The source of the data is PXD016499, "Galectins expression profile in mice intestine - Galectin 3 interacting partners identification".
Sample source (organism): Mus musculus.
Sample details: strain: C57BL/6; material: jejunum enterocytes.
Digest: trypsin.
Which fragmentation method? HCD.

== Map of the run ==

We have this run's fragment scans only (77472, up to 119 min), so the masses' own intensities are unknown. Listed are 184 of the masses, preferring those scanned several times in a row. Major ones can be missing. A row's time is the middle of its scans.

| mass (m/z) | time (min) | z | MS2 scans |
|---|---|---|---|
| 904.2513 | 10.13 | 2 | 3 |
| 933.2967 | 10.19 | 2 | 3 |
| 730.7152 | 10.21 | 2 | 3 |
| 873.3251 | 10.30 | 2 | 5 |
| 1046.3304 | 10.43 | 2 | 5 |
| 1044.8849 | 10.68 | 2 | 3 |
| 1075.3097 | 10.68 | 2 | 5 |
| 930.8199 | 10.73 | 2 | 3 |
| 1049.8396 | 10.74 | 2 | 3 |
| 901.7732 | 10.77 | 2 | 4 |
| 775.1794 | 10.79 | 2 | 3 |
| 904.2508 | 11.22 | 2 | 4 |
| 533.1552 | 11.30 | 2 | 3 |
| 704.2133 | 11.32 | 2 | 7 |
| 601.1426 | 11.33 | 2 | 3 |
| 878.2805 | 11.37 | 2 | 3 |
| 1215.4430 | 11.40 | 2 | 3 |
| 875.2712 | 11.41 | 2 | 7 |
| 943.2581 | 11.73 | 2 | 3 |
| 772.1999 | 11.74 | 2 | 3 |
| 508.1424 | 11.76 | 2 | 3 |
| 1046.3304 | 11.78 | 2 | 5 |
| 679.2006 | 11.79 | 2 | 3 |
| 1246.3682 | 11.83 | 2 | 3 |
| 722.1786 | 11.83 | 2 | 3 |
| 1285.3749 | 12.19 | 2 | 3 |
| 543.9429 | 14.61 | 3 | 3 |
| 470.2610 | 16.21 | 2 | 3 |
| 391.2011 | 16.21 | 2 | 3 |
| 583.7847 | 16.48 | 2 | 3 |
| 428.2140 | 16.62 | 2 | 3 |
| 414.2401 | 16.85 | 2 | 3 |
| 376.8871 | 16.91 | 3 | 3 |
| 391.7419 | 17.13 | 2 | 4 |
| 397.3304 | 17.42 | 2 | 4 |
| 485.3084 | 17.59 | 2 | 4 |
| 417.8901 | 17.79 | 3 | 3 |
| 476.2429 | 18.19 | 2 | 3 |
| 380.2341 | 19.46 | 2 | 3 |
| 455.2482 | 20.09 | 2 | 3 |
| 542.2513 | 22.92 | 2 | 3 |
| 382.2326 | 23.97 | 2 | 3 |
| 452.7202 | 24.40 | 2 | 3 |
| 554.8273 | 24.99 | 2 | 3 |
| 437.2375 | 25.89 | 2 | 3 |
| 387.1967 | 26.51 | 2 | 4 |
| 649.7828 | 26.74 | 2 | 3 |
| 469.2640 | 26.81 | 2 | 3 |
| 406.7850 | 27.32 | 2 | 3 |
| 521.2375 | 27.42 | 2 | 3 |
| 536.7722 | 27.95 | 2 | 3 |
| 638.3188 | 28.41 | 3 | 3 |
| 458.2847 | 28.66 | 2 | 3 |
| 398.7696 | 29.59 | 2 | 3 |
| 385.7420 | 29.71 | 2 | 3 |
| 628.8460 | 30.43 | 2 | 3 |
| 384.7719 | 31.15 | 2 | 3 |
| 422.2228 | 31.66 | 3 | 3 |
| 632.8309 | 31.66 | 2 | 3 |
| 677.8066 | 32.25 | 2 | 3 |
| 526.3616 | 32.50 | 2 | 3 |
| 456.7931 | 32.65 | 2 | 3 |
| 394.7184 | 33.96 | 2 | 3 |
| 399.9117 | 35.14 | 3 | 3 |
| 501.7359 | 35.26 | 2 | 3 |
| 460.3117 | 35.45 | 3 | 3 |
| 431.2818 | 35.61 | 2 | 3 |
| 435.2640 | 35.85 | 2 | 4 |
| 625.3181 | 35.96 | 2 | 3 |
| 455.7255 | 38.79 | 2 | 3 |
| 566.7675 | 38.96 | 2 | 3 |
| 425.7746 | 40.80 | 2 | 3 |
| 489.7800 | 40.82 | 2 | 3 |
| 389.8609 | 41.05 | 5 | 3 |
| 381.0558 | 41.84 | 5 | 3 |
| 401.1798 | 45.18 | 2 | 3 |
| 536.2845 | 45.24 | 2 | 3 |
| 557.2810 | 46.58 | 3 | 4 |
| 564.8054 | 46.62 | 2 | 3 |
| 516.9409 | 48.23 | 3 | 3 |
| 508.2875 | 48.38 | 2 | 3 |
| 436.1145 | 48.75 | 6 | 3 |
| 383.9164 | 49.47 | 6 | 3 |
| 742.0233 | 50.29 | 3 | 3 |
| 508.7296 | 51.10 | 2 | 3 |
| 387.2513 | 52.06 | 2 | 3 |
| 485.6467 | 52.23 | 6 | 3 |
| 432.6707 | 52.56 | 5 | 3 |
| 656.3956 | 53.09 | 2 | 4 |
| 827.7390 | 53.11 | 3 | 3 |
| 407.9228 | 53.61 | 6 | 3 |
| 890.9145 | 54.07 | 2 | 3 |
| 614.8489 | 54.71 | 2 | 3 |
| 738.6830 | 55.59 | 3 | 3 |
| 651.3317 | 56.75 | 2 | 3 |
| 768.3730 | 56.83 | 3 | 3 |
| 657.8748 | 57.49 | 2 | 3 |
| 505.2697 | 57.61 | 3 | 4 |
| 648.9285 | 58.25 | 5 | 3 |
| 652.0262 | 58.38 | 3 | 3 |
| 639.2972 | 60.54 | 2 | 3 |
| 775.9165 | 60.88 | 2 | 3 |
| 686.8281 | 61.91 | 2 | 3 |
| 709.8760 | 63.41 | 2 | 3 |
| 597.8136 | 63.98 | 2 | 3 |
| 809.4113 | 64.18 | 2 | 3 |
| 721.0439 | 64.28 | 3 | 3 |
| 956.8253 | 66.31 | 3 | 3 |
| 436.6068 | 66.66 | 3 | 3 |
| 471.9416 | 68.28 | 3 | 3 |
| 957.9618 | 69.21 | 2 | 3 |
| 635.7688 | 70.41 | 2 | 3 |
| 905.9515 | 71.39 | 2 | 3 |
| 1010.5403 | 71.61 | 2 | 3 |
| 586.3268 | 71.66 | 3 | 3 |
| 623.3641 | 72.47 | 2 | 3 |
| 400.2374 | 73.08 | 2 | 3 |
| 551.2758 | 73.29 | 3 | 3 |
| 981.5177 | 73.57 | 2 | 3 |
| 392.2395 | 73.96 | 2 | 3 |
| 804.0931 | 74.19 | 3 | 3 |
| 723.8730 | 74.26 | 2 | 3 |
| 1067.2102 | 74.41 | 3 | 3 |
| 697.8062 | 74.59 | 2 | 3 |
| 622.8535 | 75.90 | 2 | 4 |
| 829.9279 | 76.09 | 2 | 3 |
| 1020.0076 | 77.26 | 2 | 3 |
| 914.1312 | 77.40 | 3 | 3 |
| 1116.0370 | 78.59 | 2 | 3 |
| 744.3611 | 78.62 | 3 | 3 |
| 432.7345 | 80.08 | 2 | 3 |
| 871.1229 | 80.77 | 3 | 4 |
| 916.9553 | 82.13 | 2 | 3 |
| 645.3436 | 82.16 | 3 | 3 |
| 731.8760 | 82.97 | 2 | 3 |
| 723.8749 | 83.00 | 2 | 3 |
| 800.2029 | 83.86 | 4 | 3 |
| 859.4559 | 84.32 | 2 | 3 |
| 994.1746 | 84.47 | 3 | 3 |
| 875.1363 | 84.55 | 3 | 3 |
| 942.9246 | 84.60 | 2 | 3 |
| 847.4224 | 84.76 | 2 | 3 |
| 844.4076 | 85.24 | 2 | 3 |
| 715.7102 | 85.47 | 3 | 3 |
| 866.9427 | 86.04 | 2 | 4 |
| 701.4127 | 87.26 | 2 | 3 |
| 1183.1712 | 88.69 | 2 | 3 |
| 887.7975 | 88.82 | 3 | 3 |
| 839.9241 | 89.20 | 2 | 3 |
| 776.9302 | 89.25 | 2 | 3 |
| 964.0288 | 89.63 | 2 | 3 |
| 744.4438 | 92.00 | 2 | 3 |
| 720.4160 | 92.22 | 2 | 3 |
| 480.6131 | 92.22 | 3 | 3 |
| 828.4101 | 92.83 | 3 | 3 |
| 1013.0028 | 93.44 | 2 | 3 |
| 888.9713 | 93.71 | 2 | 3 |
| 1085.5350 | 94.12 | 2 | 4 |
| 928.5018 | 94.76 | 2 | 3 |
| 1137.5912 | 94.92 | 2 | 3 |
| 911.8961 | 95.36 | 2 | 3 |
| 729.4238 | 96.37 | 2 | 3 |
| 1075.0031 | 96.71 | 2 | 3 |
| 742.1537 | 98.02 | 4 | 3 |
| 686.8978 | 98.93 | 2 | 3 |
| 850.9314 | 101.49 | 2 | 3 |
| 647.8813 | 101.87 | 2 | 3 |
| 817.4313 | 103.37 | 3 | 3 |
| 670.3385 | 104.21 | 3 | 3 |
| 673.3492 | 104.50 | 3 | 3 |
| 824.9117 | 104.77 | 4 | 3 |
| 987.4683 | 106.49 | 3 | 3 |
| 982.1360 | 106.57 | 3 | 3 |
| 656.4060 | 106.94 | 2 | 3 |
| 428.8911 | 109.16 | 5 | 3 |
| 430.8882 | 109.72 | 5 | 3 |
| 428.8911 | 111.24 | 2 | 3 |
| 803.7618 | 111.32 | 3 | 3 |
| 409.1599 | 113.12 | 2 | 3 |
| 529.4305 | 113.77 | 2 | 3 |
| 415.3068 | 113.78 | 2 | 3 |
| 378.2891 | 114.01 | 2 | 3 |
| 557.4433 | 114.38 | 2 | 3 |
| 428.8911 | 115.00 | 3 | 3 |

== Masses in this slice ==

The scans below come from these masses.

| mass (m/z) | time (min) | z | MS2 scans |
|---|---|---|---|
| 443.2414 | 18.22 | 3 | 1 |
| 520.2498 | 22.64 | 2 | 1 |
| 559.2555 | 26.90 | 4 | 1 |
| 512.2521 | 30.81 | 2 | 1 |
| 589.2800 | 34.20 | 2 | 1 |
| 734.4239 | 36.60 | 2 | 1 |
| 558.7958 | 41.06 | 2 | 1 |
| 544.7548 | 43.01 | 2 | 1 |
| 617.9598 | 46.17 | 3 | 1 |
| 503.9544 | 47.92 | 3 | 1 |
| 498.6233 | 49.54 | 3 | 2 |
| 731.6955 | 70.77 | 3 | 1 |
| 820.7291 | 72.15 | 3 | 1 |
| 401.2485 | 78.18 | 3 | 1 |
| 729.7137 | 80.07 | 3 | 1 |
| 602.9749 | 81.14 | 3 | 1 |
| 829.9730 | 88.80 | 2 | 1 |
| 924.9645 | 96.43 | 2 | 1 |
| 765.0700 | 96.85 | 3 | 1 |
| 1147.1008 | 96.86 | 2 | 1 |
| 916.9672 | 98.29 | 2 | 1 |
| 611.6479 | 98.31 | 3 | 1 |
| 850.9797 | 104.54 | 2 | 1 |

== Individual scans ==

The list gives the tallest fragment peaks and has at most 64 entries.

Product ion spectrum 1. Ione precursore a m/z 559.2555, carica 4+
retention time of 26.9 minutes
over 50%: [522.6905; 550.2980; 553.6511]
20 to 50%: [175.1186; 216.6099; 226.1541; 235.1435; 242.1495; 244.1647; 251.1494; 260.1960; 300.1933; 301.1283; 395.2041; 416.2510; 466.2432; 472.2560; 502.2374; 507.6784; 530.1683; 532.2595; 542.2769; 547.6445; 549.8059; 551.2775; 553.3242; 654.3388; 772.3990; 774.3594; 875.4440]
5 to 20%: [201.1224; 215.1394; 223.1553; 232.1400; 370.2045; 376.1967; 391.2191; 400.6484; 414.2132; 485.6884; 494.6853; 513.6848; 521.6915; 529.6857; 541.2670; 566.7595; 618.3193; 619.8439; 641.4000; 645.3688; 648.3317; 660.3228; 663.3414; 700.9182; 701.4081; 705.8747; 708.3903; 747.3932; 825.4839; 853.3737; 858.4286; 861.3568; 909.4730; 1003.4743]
Leading candidate: VYHLHSDSYETQNQHYGR, probability 99%
Peak labels: 175.12 y1; 232.14 y2; 235.14 a2; 395.20 y3; 502.24 y8++; 532.26 y4; 566.76 y9++; 660.32 y5; 774.36 y6; 861.36 y14++; 1003.47 y8
Further peaks fit a co-eluting peptide: SGPKPFSAPKPQTSPSPKPATK/4 at m/z 559.56, with 416.25 y4; 641.40 y6; 772.40 b8; 825.48 y8

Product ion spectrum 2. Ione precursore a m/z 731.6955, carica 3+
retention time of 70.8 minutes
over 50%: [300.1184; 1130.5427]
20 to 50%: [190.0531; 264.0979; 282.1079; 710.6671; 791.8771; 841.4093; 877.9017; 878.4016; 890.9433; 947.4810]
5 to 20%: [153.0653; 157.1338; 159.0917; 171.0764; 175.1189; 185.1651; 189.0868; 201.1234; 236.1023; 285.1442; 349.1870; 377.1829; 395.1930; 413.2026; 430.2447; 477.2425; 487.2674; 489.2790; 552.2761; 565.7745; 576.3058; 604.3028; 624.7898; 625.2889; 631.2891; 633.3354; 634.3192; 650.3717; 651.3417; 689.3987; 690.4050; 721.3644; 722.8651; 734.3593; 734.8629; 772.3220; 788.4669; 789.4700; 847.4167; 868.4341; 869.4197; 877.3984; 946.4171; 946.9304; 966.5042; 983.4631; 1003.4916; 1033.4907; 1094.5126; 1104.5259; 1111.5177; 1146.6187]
Leading candidate: [Acetyl]-EQIVVDLSHPGVSADDQVSR, probability 85%
Peak labels: 175.12 y1; 201.12 int LS; 282.11 b2-H2O; 300.12 b2; 395.19 b3-H2O; 413.20 b3; 489.28 y4; 565.77 y11++; 604.30 y5; 734.36 y14++; 734.86 y14++ isotope; 791.88 y15++; 841.41 y16++; 877.40 y8; 890.94 y17++; 947.48 y18++; 1033.49 y10; 1130.54 y11

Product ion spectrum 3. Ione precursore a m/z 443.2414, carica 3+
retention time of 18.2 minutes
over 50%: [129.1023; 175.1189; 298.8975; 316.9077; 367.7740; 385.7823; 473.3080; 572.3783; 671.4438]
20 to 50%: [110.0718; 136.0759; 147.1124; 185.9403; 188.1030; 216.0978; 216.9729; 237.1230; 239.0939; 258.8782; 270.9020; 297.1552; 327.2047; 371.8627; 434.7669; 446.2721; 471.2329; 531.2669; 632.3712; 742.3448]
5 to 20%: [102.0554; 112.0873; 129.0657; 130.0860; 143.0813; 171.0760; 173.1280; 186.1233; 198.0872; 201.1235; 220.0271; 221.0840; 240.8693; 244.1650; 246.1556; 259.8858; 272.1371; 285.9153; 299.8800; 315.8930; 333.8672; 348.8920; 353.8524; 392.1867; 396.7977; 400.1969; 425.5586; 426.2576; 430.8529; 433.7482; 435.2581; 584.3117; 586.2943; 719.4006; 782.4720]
Leading candidate: KQNHTSSVSIAR, probability 90%
Peak labels: 110.07 H immonium; 112.09 R-NH3 immonium; 175.12 y1; 246.16 y2; 392.19 b7++; 446.27 y4; 632.37 y6; 719.40 y7

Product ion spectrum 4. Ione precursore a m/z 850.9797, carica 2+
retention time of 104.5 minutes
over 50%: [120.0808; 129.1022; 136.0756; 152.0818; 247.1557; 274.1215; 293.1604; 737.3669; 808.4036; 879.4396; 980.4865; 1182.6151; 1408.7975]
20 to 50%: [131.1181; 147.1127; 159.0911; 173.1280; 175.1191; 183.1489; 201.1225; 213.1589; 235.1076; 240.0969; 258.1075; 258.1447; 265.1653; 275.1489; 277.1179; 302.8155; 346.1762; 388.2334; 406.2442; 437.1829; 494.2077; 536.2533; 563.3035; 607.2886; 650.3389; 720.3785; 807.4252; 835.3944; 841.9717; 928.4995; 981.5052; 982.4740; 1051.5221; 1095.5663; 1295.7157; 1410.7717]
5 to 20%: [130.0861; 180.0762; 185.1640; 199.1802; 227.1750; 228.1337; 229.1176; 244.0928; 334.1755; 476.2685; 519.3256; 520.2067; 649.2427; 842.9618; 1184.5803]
Leading candidate: not identified

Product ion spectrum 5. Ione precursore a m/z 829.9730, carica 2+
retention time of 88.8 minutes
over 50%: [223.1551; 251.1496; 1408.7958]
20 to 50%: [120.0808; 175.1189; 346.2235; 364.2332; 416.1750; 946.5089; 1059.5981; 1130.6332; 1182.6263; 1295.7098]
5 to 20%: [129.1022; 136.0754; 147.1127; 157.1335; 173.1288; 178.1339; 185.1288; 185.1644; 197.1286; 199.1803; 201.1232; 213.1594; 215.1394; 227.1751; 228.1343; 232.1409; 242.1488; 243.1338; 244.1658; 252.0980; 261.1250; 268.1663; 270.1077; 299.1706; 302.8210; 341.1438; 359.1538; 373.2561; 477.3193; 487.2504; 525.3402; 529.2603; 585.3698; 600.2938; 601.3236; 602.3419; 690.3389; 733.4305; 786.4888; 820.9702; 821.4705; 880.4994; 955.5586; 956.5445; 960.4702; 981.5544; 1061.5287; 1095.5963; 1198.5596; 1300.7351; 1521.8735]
Leading candidate: HLLLSNTFLQFLGR, probability 99%
Peak labels: 120.08 F immonium; 173.13 int LS-CO; 175.12 y1; 199.18 int LL-CO; 201.12 int LS; 223.16 a2; 227.18 int LL; 232.14 y2; 242.15 int LQ; 251.15 b2; 346.22 b3-H2O; 364.23 b3; 477.32 b4; 733.43 y6; 820.97 prec-H2O++; 821.47 prec-NH3++; 880.50 y7; 981.55 y8; 1095.60 y9; 1182.63 y10; 1295.71 y11; 1408.80 y12; 1521.87 y13

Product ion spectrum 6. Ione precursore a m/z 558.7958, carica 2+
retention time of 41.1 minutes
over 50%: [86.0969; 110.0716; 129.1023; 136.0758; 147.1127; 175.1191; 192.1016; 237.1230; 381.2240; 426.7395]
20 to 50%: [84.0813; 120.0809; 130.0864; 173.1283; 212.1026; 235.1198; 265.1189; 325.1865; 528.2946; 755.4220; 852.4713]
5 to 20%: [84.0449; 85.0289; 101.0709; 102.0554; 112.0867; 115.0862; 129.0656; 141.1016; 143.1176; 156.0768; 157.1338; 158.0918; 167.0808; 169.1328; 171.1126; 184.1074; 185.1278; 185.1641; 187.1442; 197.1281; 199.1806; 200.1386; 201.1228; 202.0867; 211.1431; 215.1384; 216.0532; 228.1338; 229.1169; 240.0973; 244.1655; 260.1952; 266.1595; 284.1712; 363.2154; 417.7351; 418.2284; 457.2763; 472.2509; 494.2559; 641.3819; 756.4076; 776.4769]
Leading candidate: YTPNIFPHK, probability 99%
Peak labels: 84.08 K-NH3 immonium; 86.10 L/I immonium; 110.07 H immonium; 120.08 F immonium; 129.10 y1-H2O; 130.09 y1-NH3; 136.08 Y immonium; 147.11 y1; 184.11 int PN-CO; 200.14 int NI-CO; 212.10 int PN; 228.13 int NI; 235.12 int PH; 237.12 a2; 265.12 b2; 266.16 y2-H2O; 284.17 y2; 325.19 int PNI; 363.22 y3-H2O; 381.22 y3; 418.23 y7-NH3++; 426.74 y7++; 528.29 y4; 641.38 y5; 755.42 y6; 852.47 y7

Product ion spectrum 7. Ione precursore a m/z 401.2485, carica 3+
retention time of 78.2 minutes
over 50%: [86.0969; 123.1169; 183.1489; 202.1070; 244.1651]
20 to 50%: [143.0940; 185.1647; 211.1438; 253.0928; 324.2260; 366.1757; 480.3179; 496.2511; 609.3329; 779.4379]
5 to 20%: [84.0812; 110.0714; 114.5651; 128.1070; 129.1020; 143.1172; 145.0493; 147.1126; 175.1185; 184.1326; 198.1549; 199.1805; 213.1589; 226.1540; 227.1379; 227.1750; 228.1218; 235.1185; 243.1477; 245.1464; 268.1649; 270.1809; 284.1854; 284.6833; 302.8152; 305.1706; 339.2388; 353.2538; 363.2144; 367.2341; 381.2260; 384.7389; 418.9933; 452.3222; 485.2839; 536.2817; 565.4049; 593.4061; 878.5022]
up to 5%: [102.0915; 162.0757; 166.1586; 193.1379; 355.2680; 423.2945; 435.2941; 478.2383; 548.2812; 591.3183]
Leading candidate: PILVGLLDHPK, probability 99%
Peak labels: 84.08 K-NH3 immonium; 86.10 L/I immonium; 110.07 H immonium; 129.10 y1-H2O; 147.11 y1; 183.15 a2; 185.16 int LV-CO; 199.18 int IL-CO; 211.14 b2; 213.16 int LV; 226.15 y2-H2O; 227.14 y2-NH3; 227.18 int IL; 235.12 int HP; 244.17 y2; 253.09 int DH; 270.18 int LVG; 305.17 y5++; 324.23 b3; 363.21 y3-H2O; 366.18 int LDH; 381.23 y3; 423.29 b4; 452.32 a5; 478.24 y4-H2O; 480.32 b5; 496.25 y4; 565.40 a6; 591.32 y5-H2O; 593.41 b6; 609.33 y5; 779.44 y7; 878.50 y8

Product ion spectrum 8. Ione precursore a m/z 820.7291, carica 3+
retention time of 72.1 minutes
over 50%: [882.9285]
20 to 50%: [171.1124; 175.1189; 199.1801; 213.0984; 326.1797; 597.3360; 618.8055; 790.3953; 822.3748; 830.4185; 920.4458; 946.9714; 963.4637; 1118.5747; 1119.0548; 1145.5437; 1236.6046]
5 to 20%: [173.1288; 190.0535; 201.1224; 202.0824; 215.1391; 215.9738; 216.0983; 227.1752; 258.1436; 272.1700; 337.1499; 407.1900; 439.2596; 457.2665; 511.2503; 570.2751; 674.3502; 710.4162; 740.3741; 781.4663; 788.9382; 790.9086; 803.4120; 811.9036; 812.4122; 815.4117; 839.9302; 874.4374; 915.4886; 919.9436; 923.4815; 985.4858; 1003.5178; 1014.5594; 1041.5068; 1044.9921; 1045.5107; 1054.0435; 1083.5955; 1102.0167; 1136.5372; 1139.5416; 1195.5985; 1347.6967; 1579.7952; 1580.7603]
Leading candidate: AVSGGYSC[Carbamidomethyl]VTMGGDHSLAIGTIIGH, probability 99%
Peak labels: 171.11 b2; 202.08 int SGG; 213.10 y2; 258.14 b3; 326.18 y3; 439.26 y4; 597.34 y6; 674.35 y14++; 710.42 y7; 781.47 y8; 790.40 y16++; 839.93 y17++; 919.94 y18++; 920.45 y18++ isotope; 963.46 y19++; 1044.99 y20++; 1102.02 y22++; 1136.54 y23-H2O++; 1145.54 y23++; 1347.70 y14; 1579.80 y16

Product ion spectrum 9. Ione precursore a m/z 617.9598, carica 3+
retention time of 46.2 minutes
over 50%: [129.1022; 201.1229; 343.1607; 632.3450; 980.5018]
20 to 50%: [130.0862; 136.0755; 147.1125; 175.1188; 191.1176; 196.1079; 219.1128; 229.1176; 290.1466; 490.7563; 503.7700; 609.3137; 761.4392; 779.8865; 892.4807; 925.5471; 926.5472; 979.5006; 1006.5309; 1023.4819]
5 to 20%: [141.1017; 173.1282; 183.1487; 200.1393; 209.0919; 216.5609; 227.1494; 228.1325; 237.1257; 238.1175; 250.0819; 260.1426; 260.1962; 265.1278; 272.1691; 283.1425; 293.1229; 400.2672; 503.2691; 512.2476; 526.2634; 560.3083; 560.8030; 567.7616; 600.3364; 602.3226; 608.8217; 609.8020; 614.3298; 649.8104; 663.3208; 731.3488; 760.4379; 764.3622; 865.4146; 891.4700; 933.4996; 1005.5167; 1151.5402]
Leading candidate: FAATYFQGTTTHSYTR, probability 99%
Peak labels: 136.08 Y immonium; 175.12 y1; 191.12 a2; 219.11 b2; 290.15 b3; 512.25 y9++; 526.26 y4; 567.76 y10-NH3++; 649.81 y11++; 663.32 y5; 731.35 y12++; 764.36 y6; 865.41 y7; 1023.48 y9; 1151.54 y10
Further peaks fit a co-eluting peptide: DLNMKPGMSLK/2 at m/z 617.32, with 147.11 y1; 229.12 b2; 260.20 y2; 343.16 b3; 632.35 y6; 760.44 y7; 1005.52 y9

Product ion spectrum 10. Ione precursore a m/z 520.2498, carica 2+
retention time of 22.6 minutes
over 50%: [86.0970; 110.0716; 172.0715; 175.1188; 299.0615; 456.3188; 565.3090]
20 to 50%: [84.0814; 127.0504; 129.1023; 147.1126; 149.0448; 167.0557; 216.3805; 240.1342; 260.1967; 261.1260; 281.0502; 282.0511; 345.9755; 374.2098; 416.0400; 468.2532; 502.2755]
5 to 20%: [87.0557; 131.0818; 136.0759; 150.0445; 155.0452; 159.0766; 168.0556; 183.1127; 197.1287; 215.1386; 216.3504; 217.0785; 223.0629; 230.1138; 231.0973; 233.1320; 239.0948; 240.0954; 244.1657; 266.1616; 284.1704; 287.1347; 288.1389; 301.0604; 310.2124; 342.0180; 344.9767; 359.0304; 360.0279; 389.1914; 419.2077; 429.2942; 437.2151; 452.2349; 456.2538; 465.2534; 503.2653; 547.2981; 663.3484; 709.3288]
Leading candidate: SAAM[Oxidation]AANLM[Oxidation]K, probability 90%
Peak labels: 84.08 K-NH3 immonium; 86.10 L/I immonium; 87.06 N immonium; 129.10 y1-H2O; 131.08 a2; 147.11 y1; 159.08 b2; 230.11 b3; 503.27 y4-H2O; 663.35 y6

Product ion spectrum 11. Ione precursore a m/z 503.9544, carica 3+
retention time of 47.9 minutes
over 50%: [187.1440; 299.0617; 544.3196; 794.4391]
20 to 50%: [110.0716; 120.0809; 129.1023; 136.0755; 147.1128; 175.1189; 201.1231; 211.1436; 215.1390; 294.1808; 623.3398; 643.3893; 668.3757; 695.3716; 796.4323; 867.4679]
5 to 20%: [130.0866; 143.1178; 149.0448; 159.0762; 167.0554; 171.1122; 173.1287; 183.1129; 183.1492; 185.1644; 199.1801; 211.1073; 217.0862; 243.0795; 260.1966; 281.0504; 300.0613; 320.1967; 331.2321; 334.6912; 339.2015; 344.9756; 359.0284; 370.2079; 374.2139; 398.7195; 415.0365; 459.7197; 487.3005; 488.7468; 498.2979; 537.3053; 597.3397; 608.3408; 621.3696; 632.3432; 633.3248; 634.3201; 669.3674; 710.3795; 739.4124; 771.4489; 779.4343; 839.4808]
Leading candidate: unassigned

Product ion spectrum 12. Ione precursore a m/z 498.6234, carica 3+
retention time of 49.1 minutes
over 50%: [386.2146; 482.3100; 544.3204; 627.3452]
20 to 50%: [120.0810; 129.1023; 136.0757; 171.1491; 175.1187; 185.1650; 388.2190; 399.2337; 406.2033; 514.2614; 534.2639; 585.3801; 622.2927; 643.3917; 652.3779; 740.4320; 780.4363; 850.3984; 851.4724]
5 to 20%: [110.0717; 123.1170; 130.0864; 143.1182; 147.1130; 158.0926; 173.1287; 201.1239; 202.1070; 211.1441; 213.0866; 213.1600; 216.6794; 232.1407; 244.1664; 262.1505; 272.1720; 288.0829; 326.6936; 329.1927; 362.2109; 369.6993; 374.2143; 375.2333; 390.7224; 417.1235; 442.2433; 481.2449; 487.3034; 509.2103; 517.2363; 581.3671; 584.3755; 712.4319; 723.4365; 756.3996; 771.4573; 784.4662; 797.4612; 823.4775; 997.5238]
Leading candidate: no peptide assigned

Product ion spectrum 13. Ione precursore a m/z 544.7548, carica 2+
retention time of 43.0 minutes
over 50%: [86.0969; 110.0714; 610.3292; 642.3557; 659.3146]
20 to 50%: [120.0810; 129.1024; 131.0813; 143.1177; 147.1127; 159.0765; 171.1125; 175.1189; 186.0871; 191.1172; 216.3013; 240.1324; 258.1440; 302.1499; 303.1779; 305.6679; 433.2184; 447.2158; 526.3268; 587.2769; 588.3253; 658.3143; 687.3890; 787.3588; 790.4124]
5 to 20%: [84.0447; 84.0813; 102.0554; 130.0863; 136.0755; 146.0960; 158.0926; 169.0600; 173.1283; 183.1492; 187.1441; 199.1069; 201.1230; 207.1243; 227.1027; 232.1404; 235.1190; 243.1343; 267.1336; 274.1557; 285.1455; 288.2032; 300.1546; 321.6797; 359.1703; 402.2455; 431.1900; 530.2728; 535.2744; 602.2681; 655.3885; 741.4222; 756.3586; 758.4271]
Leading candidate: [Delta:H(2)C(2)]-FQEAPEEGR, probability 65%
Peak labels: 84.04 E-H2O immonium; 102.06 E immonium; 120.08 F immonium; 146.10 a1; 158.09 y1-NH3; 175.12 y1; 232.14 y2; 274.16 a2; 302.15 b2; 431.19 b3; 587.28 y5; 658.31 y6; 787.36 y7

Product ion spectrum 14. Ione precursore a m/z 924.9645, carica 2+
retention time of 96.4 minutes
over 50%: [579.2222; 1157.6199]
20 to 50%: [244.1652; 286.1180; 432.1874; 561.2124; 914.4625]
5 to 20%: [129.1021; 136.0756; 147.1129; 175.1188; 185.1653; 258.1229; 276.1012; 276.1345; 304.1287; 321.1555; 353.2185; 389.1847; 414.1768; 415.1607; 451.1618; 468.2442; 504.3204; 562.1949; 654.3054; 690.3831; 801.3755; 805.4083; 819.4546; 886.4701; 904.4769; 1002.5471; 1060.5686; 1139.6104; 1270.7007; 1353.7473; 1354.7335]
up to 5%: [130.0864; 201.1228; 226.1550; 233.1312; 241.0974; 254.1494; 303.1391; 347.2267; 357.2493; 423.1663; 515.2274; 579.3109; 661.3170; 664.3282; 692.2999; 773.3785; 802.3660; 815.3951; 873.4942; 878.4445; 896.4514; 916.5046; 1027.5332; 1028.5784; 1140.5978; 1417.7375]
Leading candidate: [Acetyl]-NFQM[Oxidation]IPGVVDGEFLPK, probability 75%
Peak labels: 129.10 y1-H2O; 130.09 y1-NH3; 147.11 y1; 226.16 y2-H2O; 244.17 y2; 254.15 int PGV; 276.10 int QM[Oxidation]; 276.13 a2; 286.12 b2-H2O; 304.13 b2; 353.22 int PGVV; 357.25 y3; 389.18 int QM[Oxidation]I; 414.18 b3-H2O; 415.16 b3-NH3; 423.17 int FQM[Oxidation]; 432.19 b3; 468.24 int PGVVD; 504.32 y4; 515.23 b4-CH4SO; 561.21 b4-H2O; 562.19 b4-NH3; 579.22 b4; 579.31 y11++; 690.38 y6; 692.30 b5; 805.41 y7; 886.47 y8-H2O; 904.48 y8; 1060.57 y10; 1139.61 y11-H2O; 1140.60 y11-NH3; 1157.62 y11; 1270.70 y12; 1353.75 y13-CH4SO; 1417.74 y13

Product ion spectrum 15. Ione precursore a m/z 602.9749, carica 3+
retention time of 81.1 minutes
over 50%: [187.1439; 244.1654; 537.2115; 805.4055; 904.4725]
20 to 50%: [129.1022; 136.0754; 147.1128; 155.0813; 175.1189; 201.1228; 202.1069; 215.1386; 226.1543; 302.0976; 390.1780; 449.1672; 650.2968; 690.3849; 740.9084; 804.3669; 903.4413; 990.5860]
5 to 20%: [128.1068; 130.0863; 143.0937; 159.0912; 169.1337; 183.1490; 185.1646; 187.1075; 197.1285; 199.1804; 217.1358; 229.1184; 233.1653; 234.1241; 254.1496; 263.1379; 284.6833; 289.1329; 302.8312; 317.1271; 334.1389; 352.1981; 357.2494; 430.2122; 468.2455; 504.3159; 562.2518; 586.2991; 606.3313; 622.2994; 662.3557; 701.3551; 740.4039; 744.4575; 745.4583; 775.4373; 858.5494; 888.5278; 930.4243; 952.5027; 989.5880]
Leading candidate: NFQM[Oxidation]IPGVVDGEFLPK, probability 99%
Peak labels: 129.10 y1-H2O; 130.09 y1-NH3; 147.11 y1; 226.15 y2-H2O; 234.12 a2; 244.17 y2; 254.15 int PGV; 302.10 int DGE; 334.14 int GEF; 357.25 y3; 390.18 b3; 449.17 int DGEF; 468.25 int PGVVD; 504.32 y4; 537.21 b4; 586.30 b5-CH4SO; 622.30 a5; 650.30 b5; 690.38 y6; 804.37 b7; 805.41 y7; 903.44 b8; 904.47 y8

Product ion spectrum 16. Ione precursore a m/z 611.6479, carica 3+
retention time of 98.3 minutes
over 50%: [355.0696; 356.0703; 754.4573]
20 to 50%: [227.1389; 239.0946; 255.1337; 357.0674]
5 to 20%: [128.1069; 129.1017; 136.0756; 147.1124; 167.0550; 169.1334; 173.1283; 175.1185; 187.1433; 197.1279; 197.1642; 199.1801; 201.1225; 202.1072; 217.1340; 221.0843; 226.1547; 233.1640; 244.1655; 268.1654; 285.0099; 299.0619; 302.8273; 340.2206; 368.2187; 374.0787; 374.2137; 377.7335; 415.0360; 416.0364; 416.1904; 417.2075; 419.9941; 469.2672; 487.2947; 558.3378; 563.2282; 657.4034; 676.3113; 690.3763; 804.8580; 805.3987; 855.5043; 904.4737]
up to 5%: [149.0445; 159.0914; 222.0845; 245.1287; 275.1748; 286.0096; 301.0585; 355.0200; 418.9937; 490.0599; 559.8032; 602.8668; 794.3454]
Compared with scan 15, the neutral mass is about 26.02 Da heavier. Shared peaks include scan 15's y1, y2, y6, y7 and y8. Shifted by that mass: scan 15's b3 to 416.19, b4 to 563.23, b5 to 676.31.
Leading candidate: [Delta:H(2)C(2)]-NFQM[Oxidation]IPGVVDGEFLPK, probability 85%
Peak labels: 129.10 y1-H2O; 147.11 y1; 226.15 y2-H2O; 227.14 y2-NH3; 244.17 y2; 340.22 y3-NH3; 416.19 b3; 487.29 y4-NH3; 563.23 b4; 676.31 b5; 690.38 y6; 805.40 y7; 904.47 y8

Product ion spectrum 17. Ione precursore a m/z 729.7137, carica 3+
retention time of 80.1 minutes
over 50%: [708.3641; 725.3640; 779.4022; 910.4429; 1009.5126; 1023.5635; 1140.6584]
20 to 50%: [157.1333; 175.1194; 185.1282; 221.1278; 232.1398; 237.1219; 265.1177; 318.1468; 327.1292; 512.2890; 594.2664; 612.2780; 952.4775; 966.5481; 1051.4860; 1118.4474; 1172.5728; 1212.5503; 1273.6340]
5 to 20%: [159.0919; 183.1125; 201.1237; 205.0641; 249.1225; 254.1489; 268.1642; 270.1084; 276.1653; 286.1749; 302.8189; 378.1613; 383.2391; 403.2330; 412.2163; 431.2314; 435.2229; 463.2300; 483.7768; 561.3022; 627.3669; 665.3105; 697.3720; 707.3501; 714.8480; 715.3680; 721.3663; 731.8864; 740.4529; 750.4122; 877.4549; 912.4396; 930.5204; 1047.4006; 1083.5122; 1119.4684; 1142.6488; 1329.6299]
Leading candidate: not identified

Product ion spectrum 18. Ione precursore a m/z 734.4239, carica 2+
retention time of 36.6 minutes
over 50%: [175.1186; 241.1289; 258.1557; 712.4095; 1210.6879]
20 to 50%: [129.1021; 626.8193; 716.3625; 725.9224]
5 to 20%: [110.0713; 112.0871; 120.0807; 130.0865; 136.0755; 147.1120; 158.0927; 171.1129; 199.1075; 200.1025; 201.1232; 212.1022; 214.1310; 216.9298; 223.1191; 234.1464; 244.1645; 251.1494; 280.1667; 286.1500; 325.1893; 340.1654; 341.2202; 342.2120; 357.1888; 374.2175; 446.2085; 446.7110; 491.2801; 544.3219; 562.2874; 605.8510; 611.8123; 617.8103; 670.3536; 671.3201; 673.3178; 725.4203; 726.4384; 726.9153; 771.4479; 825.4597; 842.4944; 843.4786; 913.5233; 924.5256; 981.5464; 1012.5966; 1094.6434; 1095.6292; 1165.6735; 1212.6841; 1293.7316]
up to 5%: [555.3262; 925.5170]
Leading candidate: TRPTVAAGAVGLAQR, probability 99%
Peak labels: 112.09 R-NH3 immonium; 158.09 y1-NH3; 171.11 int VA; 175.12 y1; 199.11 int PT; 200.10 int AQ; 201.12 int TV; 241.13 b2-NH3; 258.16 b2; 286.15 y2-NH3; 341.22 int AVGL; 357.19 y3-NH3; 374.22 y3; 491.28 b11++; 544.32 y5; 555.33 b5; 605.85 y13++; 725.42 prec-H2O++; 725.92 prec-NH3++; 771.45 y8; 825.46 b9; 842.49 y9; 913.52 y10; 924.53 b10; 981.55 b11; 1012.60 y11; 1094.64 b12; 1095.63 y12-H2O; 1165.67 b13; 1210.69 y13; 1293.73 b14

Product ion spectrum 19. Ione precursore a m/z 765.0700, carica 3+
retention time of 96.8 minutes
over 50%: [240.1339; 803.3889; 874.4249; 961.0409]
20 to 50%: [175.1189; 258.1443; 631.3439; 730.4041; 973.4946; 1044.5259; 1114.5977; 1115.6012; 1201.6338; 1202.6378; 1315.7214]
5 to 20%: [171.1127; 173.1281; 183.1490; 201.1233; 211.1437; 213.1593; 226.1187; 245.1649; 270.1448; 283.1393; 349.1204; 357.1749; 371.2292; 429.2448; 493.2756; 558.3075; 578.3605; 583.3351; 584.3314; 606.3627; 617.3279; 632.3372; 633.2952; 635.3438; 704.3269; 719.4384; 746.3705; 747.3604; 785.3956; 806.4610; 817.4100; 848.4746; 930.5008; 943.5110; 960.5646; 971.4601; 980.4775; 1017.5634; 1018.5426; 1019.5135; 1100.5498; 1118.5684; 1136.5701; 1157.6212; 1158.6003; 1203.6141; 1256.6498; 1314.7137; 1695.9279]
Leading candidate: ISSVTFLSDSVLAVAGDEEVVR, probability 90%
Peak labels: 173.13 a2; 175.12 y1; 201.12 b2; 270.14 b3-H2O; 617.33 b6-H2O; 631.34 y5; 635.34 b6; 730.40 b7-H2O; 746.37 y6; 803.39 y7; 874.42 y8; 973.49 y9; 1019.51 b10-H2O; 1044.53 y10; 1118.57 b11-H2O; 1136.57 b11; 1157.62 y11
Further peaks fit a co-eluting peptide: GTVLPQGPLLLSPSSLFSALHR/3 at m/z 764.10, with 258.14 b3; 371.23 b4; 583.34 y5; 1114.60 y10; 1201.63 y11; 1314.71 y12

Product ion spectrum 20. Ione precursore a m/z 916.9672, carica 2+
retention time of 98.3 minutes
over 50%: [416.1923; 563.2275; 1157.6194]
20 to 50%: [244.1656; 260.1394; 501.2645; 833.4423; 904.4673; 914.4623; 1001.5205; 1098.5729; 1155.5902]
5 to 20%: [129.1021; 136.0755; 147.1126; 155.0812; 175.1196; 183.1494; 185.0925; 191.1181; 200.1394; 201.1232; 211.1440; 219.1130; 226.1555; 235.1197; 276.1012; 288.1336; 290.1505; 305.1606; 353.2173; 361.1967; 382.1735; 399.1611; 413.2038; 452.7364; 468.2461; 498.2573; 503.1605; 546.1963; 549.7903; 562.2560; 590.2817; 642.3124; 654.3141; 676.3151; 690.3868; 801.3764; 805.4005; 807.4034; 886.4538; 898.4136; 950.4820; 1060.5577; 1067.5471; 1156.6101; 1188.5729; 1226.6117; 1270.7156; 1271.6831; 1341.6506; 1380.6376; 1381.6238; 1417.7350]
The same neutral mass as scan 16, in a different charge state and at about the same time. Shared peaks include scan 16's b3, b4, b5, y1, y2, y6, y7 and y8.
Leading candidate: [Delta:H(2)C(2)]-NFQM[Oxidation]IPGVVDGEFLPK, probability 85%
Peak labels: 129.10 y1-H2O; 147.11 y1; 155.08 int PG; 183.15 int IP-CO; 211.14 int IP; 226.16 y2-H2O; 244.17 y2; 260.14 a2; 276.10 int QM[Oxidation]; 288.13 b2; 353.22 int PGVV; 399.16 b3-NH3; 416.19 b3; 452.74 y8++; 468.25 int PGVVD; 546.20 b4-NH3; 563.23 b4; 676.32 b5; 690.39 y6; 805.40 y7; 886.45 y8-H2O; 904.47 y8; 1060.56 y10; 1157.62 y11; 1270.72 y12; 1417.74 y13

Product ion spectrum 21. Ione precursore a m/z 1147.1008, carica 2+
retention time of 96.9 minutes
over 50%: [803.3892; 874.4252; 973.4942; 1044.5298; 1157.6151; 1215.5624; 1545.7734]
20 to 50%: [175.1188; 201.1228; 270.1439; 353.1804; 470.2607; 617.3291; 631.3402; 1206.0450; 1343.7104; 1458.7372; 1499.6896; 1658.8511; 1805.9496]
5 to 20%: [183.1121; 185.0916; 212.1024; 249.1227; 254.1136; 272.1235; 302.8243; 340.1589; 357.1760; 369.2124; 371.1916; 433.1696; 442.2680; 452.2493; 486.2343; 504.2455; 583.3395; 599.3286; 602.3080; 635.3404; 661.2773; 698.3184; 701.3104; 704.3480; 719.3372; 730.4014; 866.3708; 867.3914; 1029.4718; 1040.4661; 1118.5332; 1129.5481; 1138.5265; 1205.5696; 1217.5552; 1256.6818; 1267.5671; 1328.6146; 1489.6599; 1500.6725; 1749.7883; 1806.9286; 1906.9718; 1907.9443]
Same neutral mass as scan 19, at another charge and at about the same time. The peaks in common include that scan's b6, y1, y5, y7, y8, y9, y10 and y11.
Leading candidate: ISSVTFLSDSVLAVAGDEEVVR, probability 99%
Peak labels: 175.12 y1; 183.11 b2-H2O; 201.12 b2; 249.12 int TF; 270.14 b3-H2O; 369.21 b4-H2O; 470.26 b5-H2O; 617.33 b6-H2O; 631.34 y5; 635.34 b6; 803.39 y7; 874.43 y8; 973.49 y9; 1044.53 y10; 1157.62 y11; 1256.68 y12; 1343.71 y13; 1458.74 y14; 1545.77 y15; 1658.85 y16; 1906.97 y18

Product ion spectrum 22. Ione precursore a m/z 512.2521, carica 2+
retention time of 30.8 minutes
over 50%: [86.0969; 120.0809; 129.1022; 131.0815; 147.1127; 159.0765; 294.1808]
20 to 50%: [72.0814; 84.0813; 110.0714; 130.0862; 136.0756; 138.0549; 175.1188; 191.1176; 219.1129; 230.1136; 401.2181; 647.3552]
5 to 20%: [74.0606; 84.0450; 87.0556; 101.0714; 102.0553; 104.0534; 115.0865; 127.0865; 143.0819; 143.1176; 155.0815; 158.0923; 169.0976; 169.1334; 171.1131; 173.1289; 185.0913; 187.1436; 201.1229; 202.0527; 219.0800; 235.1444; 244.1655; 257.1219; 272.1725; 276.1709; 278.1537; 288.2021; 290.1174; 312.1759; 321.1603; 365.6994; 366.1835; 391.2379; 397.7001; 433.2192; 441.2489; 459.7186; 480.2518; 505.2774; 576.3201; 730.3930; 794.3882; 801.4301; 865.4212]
Against scan 10, the neutral mass is about 16.00 Da lighter. The peaks in common include scan 10's b2, b3 and y1. Moved by the same mass: that scan's y6 to 647.36.
Leading candidate: SAAM[Oxidation]AANLMK, probability 99%
Peak labels: 84.08 K-NH3 immonium; 86.10 L/I immonium; 87.06 N immonium; 104.05 M immonium; 129.10 y1-H2O; 130.09 y1-NH3; 131.08 a2; 147.11 y1; 159.08 b2; 230.11 b3; 278.15 y2; 290.12 int AAM[Oxidation]; 365.70 y7-CH4SO++; 391.24 y3; 397.70 y7++; 401.22 y8-CH4SO++; 433.22 y8++; 480.25 prec-CH4SO++; 505.28 y4; 576.32 y5; 647.36 y6; 730.39 y7-CH4SO; 794.39 y7; 801.43 y8-CH4SO; 865.42 y8

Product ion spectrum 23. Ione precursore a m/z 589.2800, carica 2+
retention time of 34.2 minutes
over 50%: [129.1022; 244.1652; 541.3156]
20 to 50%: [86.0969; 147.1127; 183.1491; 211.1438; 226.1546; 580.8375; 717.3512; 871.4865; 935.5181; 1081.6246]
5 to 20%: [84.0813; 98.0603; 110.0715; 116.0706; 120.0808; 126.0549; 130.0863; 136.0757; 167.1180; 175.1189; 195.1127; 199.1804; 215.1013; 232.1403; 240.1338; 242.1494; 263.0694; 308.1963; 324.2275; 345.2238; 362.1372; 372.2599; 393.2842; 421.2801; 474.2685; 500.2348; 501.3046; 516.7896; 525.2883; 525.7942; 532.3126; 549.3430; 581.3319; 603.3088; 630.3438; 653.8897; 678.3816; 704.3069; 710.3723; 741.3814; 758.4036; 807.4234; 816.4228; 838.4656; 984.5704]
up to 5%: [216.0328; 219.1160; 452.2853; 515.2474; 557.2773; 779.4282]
Leading candidate: VDM[Oxidation]VNEEIGR, probability 90%
Peak labels: 86.10 L/I immonium; 175.12 y1; 215.10 b2; 232.14 y2; 345.22 y3; 362.14 b3; 474.27 y4; 557.28 prec-CH4SO++; 603.31 y5; 717.35 y6; 816.42 y7

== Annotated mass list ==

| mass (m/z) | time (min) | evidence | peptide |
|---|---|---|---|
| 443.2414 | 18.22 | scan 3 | KQNHTSSVSIAR |
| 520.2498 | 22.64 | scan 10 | SAAM[Oxidation]AANLM[Oxidation]K |
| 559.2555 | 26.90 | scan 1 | VYHLHSDSYETQNQHYGR |
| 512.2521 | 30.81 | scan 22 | SAAM[Oxidation]AANLMK |
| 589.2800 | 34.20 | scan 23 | VDM[Oxidation]VNEEIGR |
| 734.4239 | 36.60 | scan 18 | TRPTVAAGAVGLAQR |
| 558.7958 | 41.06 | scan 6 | YTPNIFPHK |
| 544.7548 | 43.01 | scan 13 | [Delta:H(2)C(2)]-FQEAPEEGR (uncertain) |
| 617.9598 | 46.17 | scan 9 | FAATYFQGTTTHSYTR |
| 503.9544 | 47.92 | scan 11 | unlabelled |
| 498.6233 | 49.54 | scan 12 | unlabelled |
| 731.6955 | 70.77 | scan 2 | [Acetyl]-EQIVVDLSHPGVSADDQVSR |
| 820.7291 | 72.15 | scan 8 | AVSGGYSC[Carbamidomethyl]VTMGGDHSLAIGTIIGH |
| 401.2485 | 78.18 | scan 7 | PILVGLLDHPK |
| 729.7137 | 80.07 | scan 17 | unlabelled |
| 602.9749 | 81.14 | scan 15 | NFQM[Oxidation]IPGVVDGEFLPK |
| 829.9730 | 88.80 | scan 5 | HLLLSNTFLQFLGR |
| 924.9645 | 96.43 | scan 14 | [Acetyl]-NFQM[Oxidation]IPGVVDGEFLPK (uncertain) |
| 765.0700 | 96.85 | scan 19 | ISSVTFLSDSVLAVAGDEEVVR |
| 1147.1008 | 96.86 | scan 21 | ISSVTFLSDSVLAVAGDEEVVR |
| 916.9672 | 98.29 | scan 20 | [Delta:H(2)C(2)]-NFQM[Oxidation]IPGVVDGEFLPK |
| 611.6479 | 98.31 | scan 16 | [Delta:H(2)C(2)]-NFQM[Oxidation]IPGVVDGEFLPK |
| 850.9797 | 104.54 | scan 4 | unlabelled |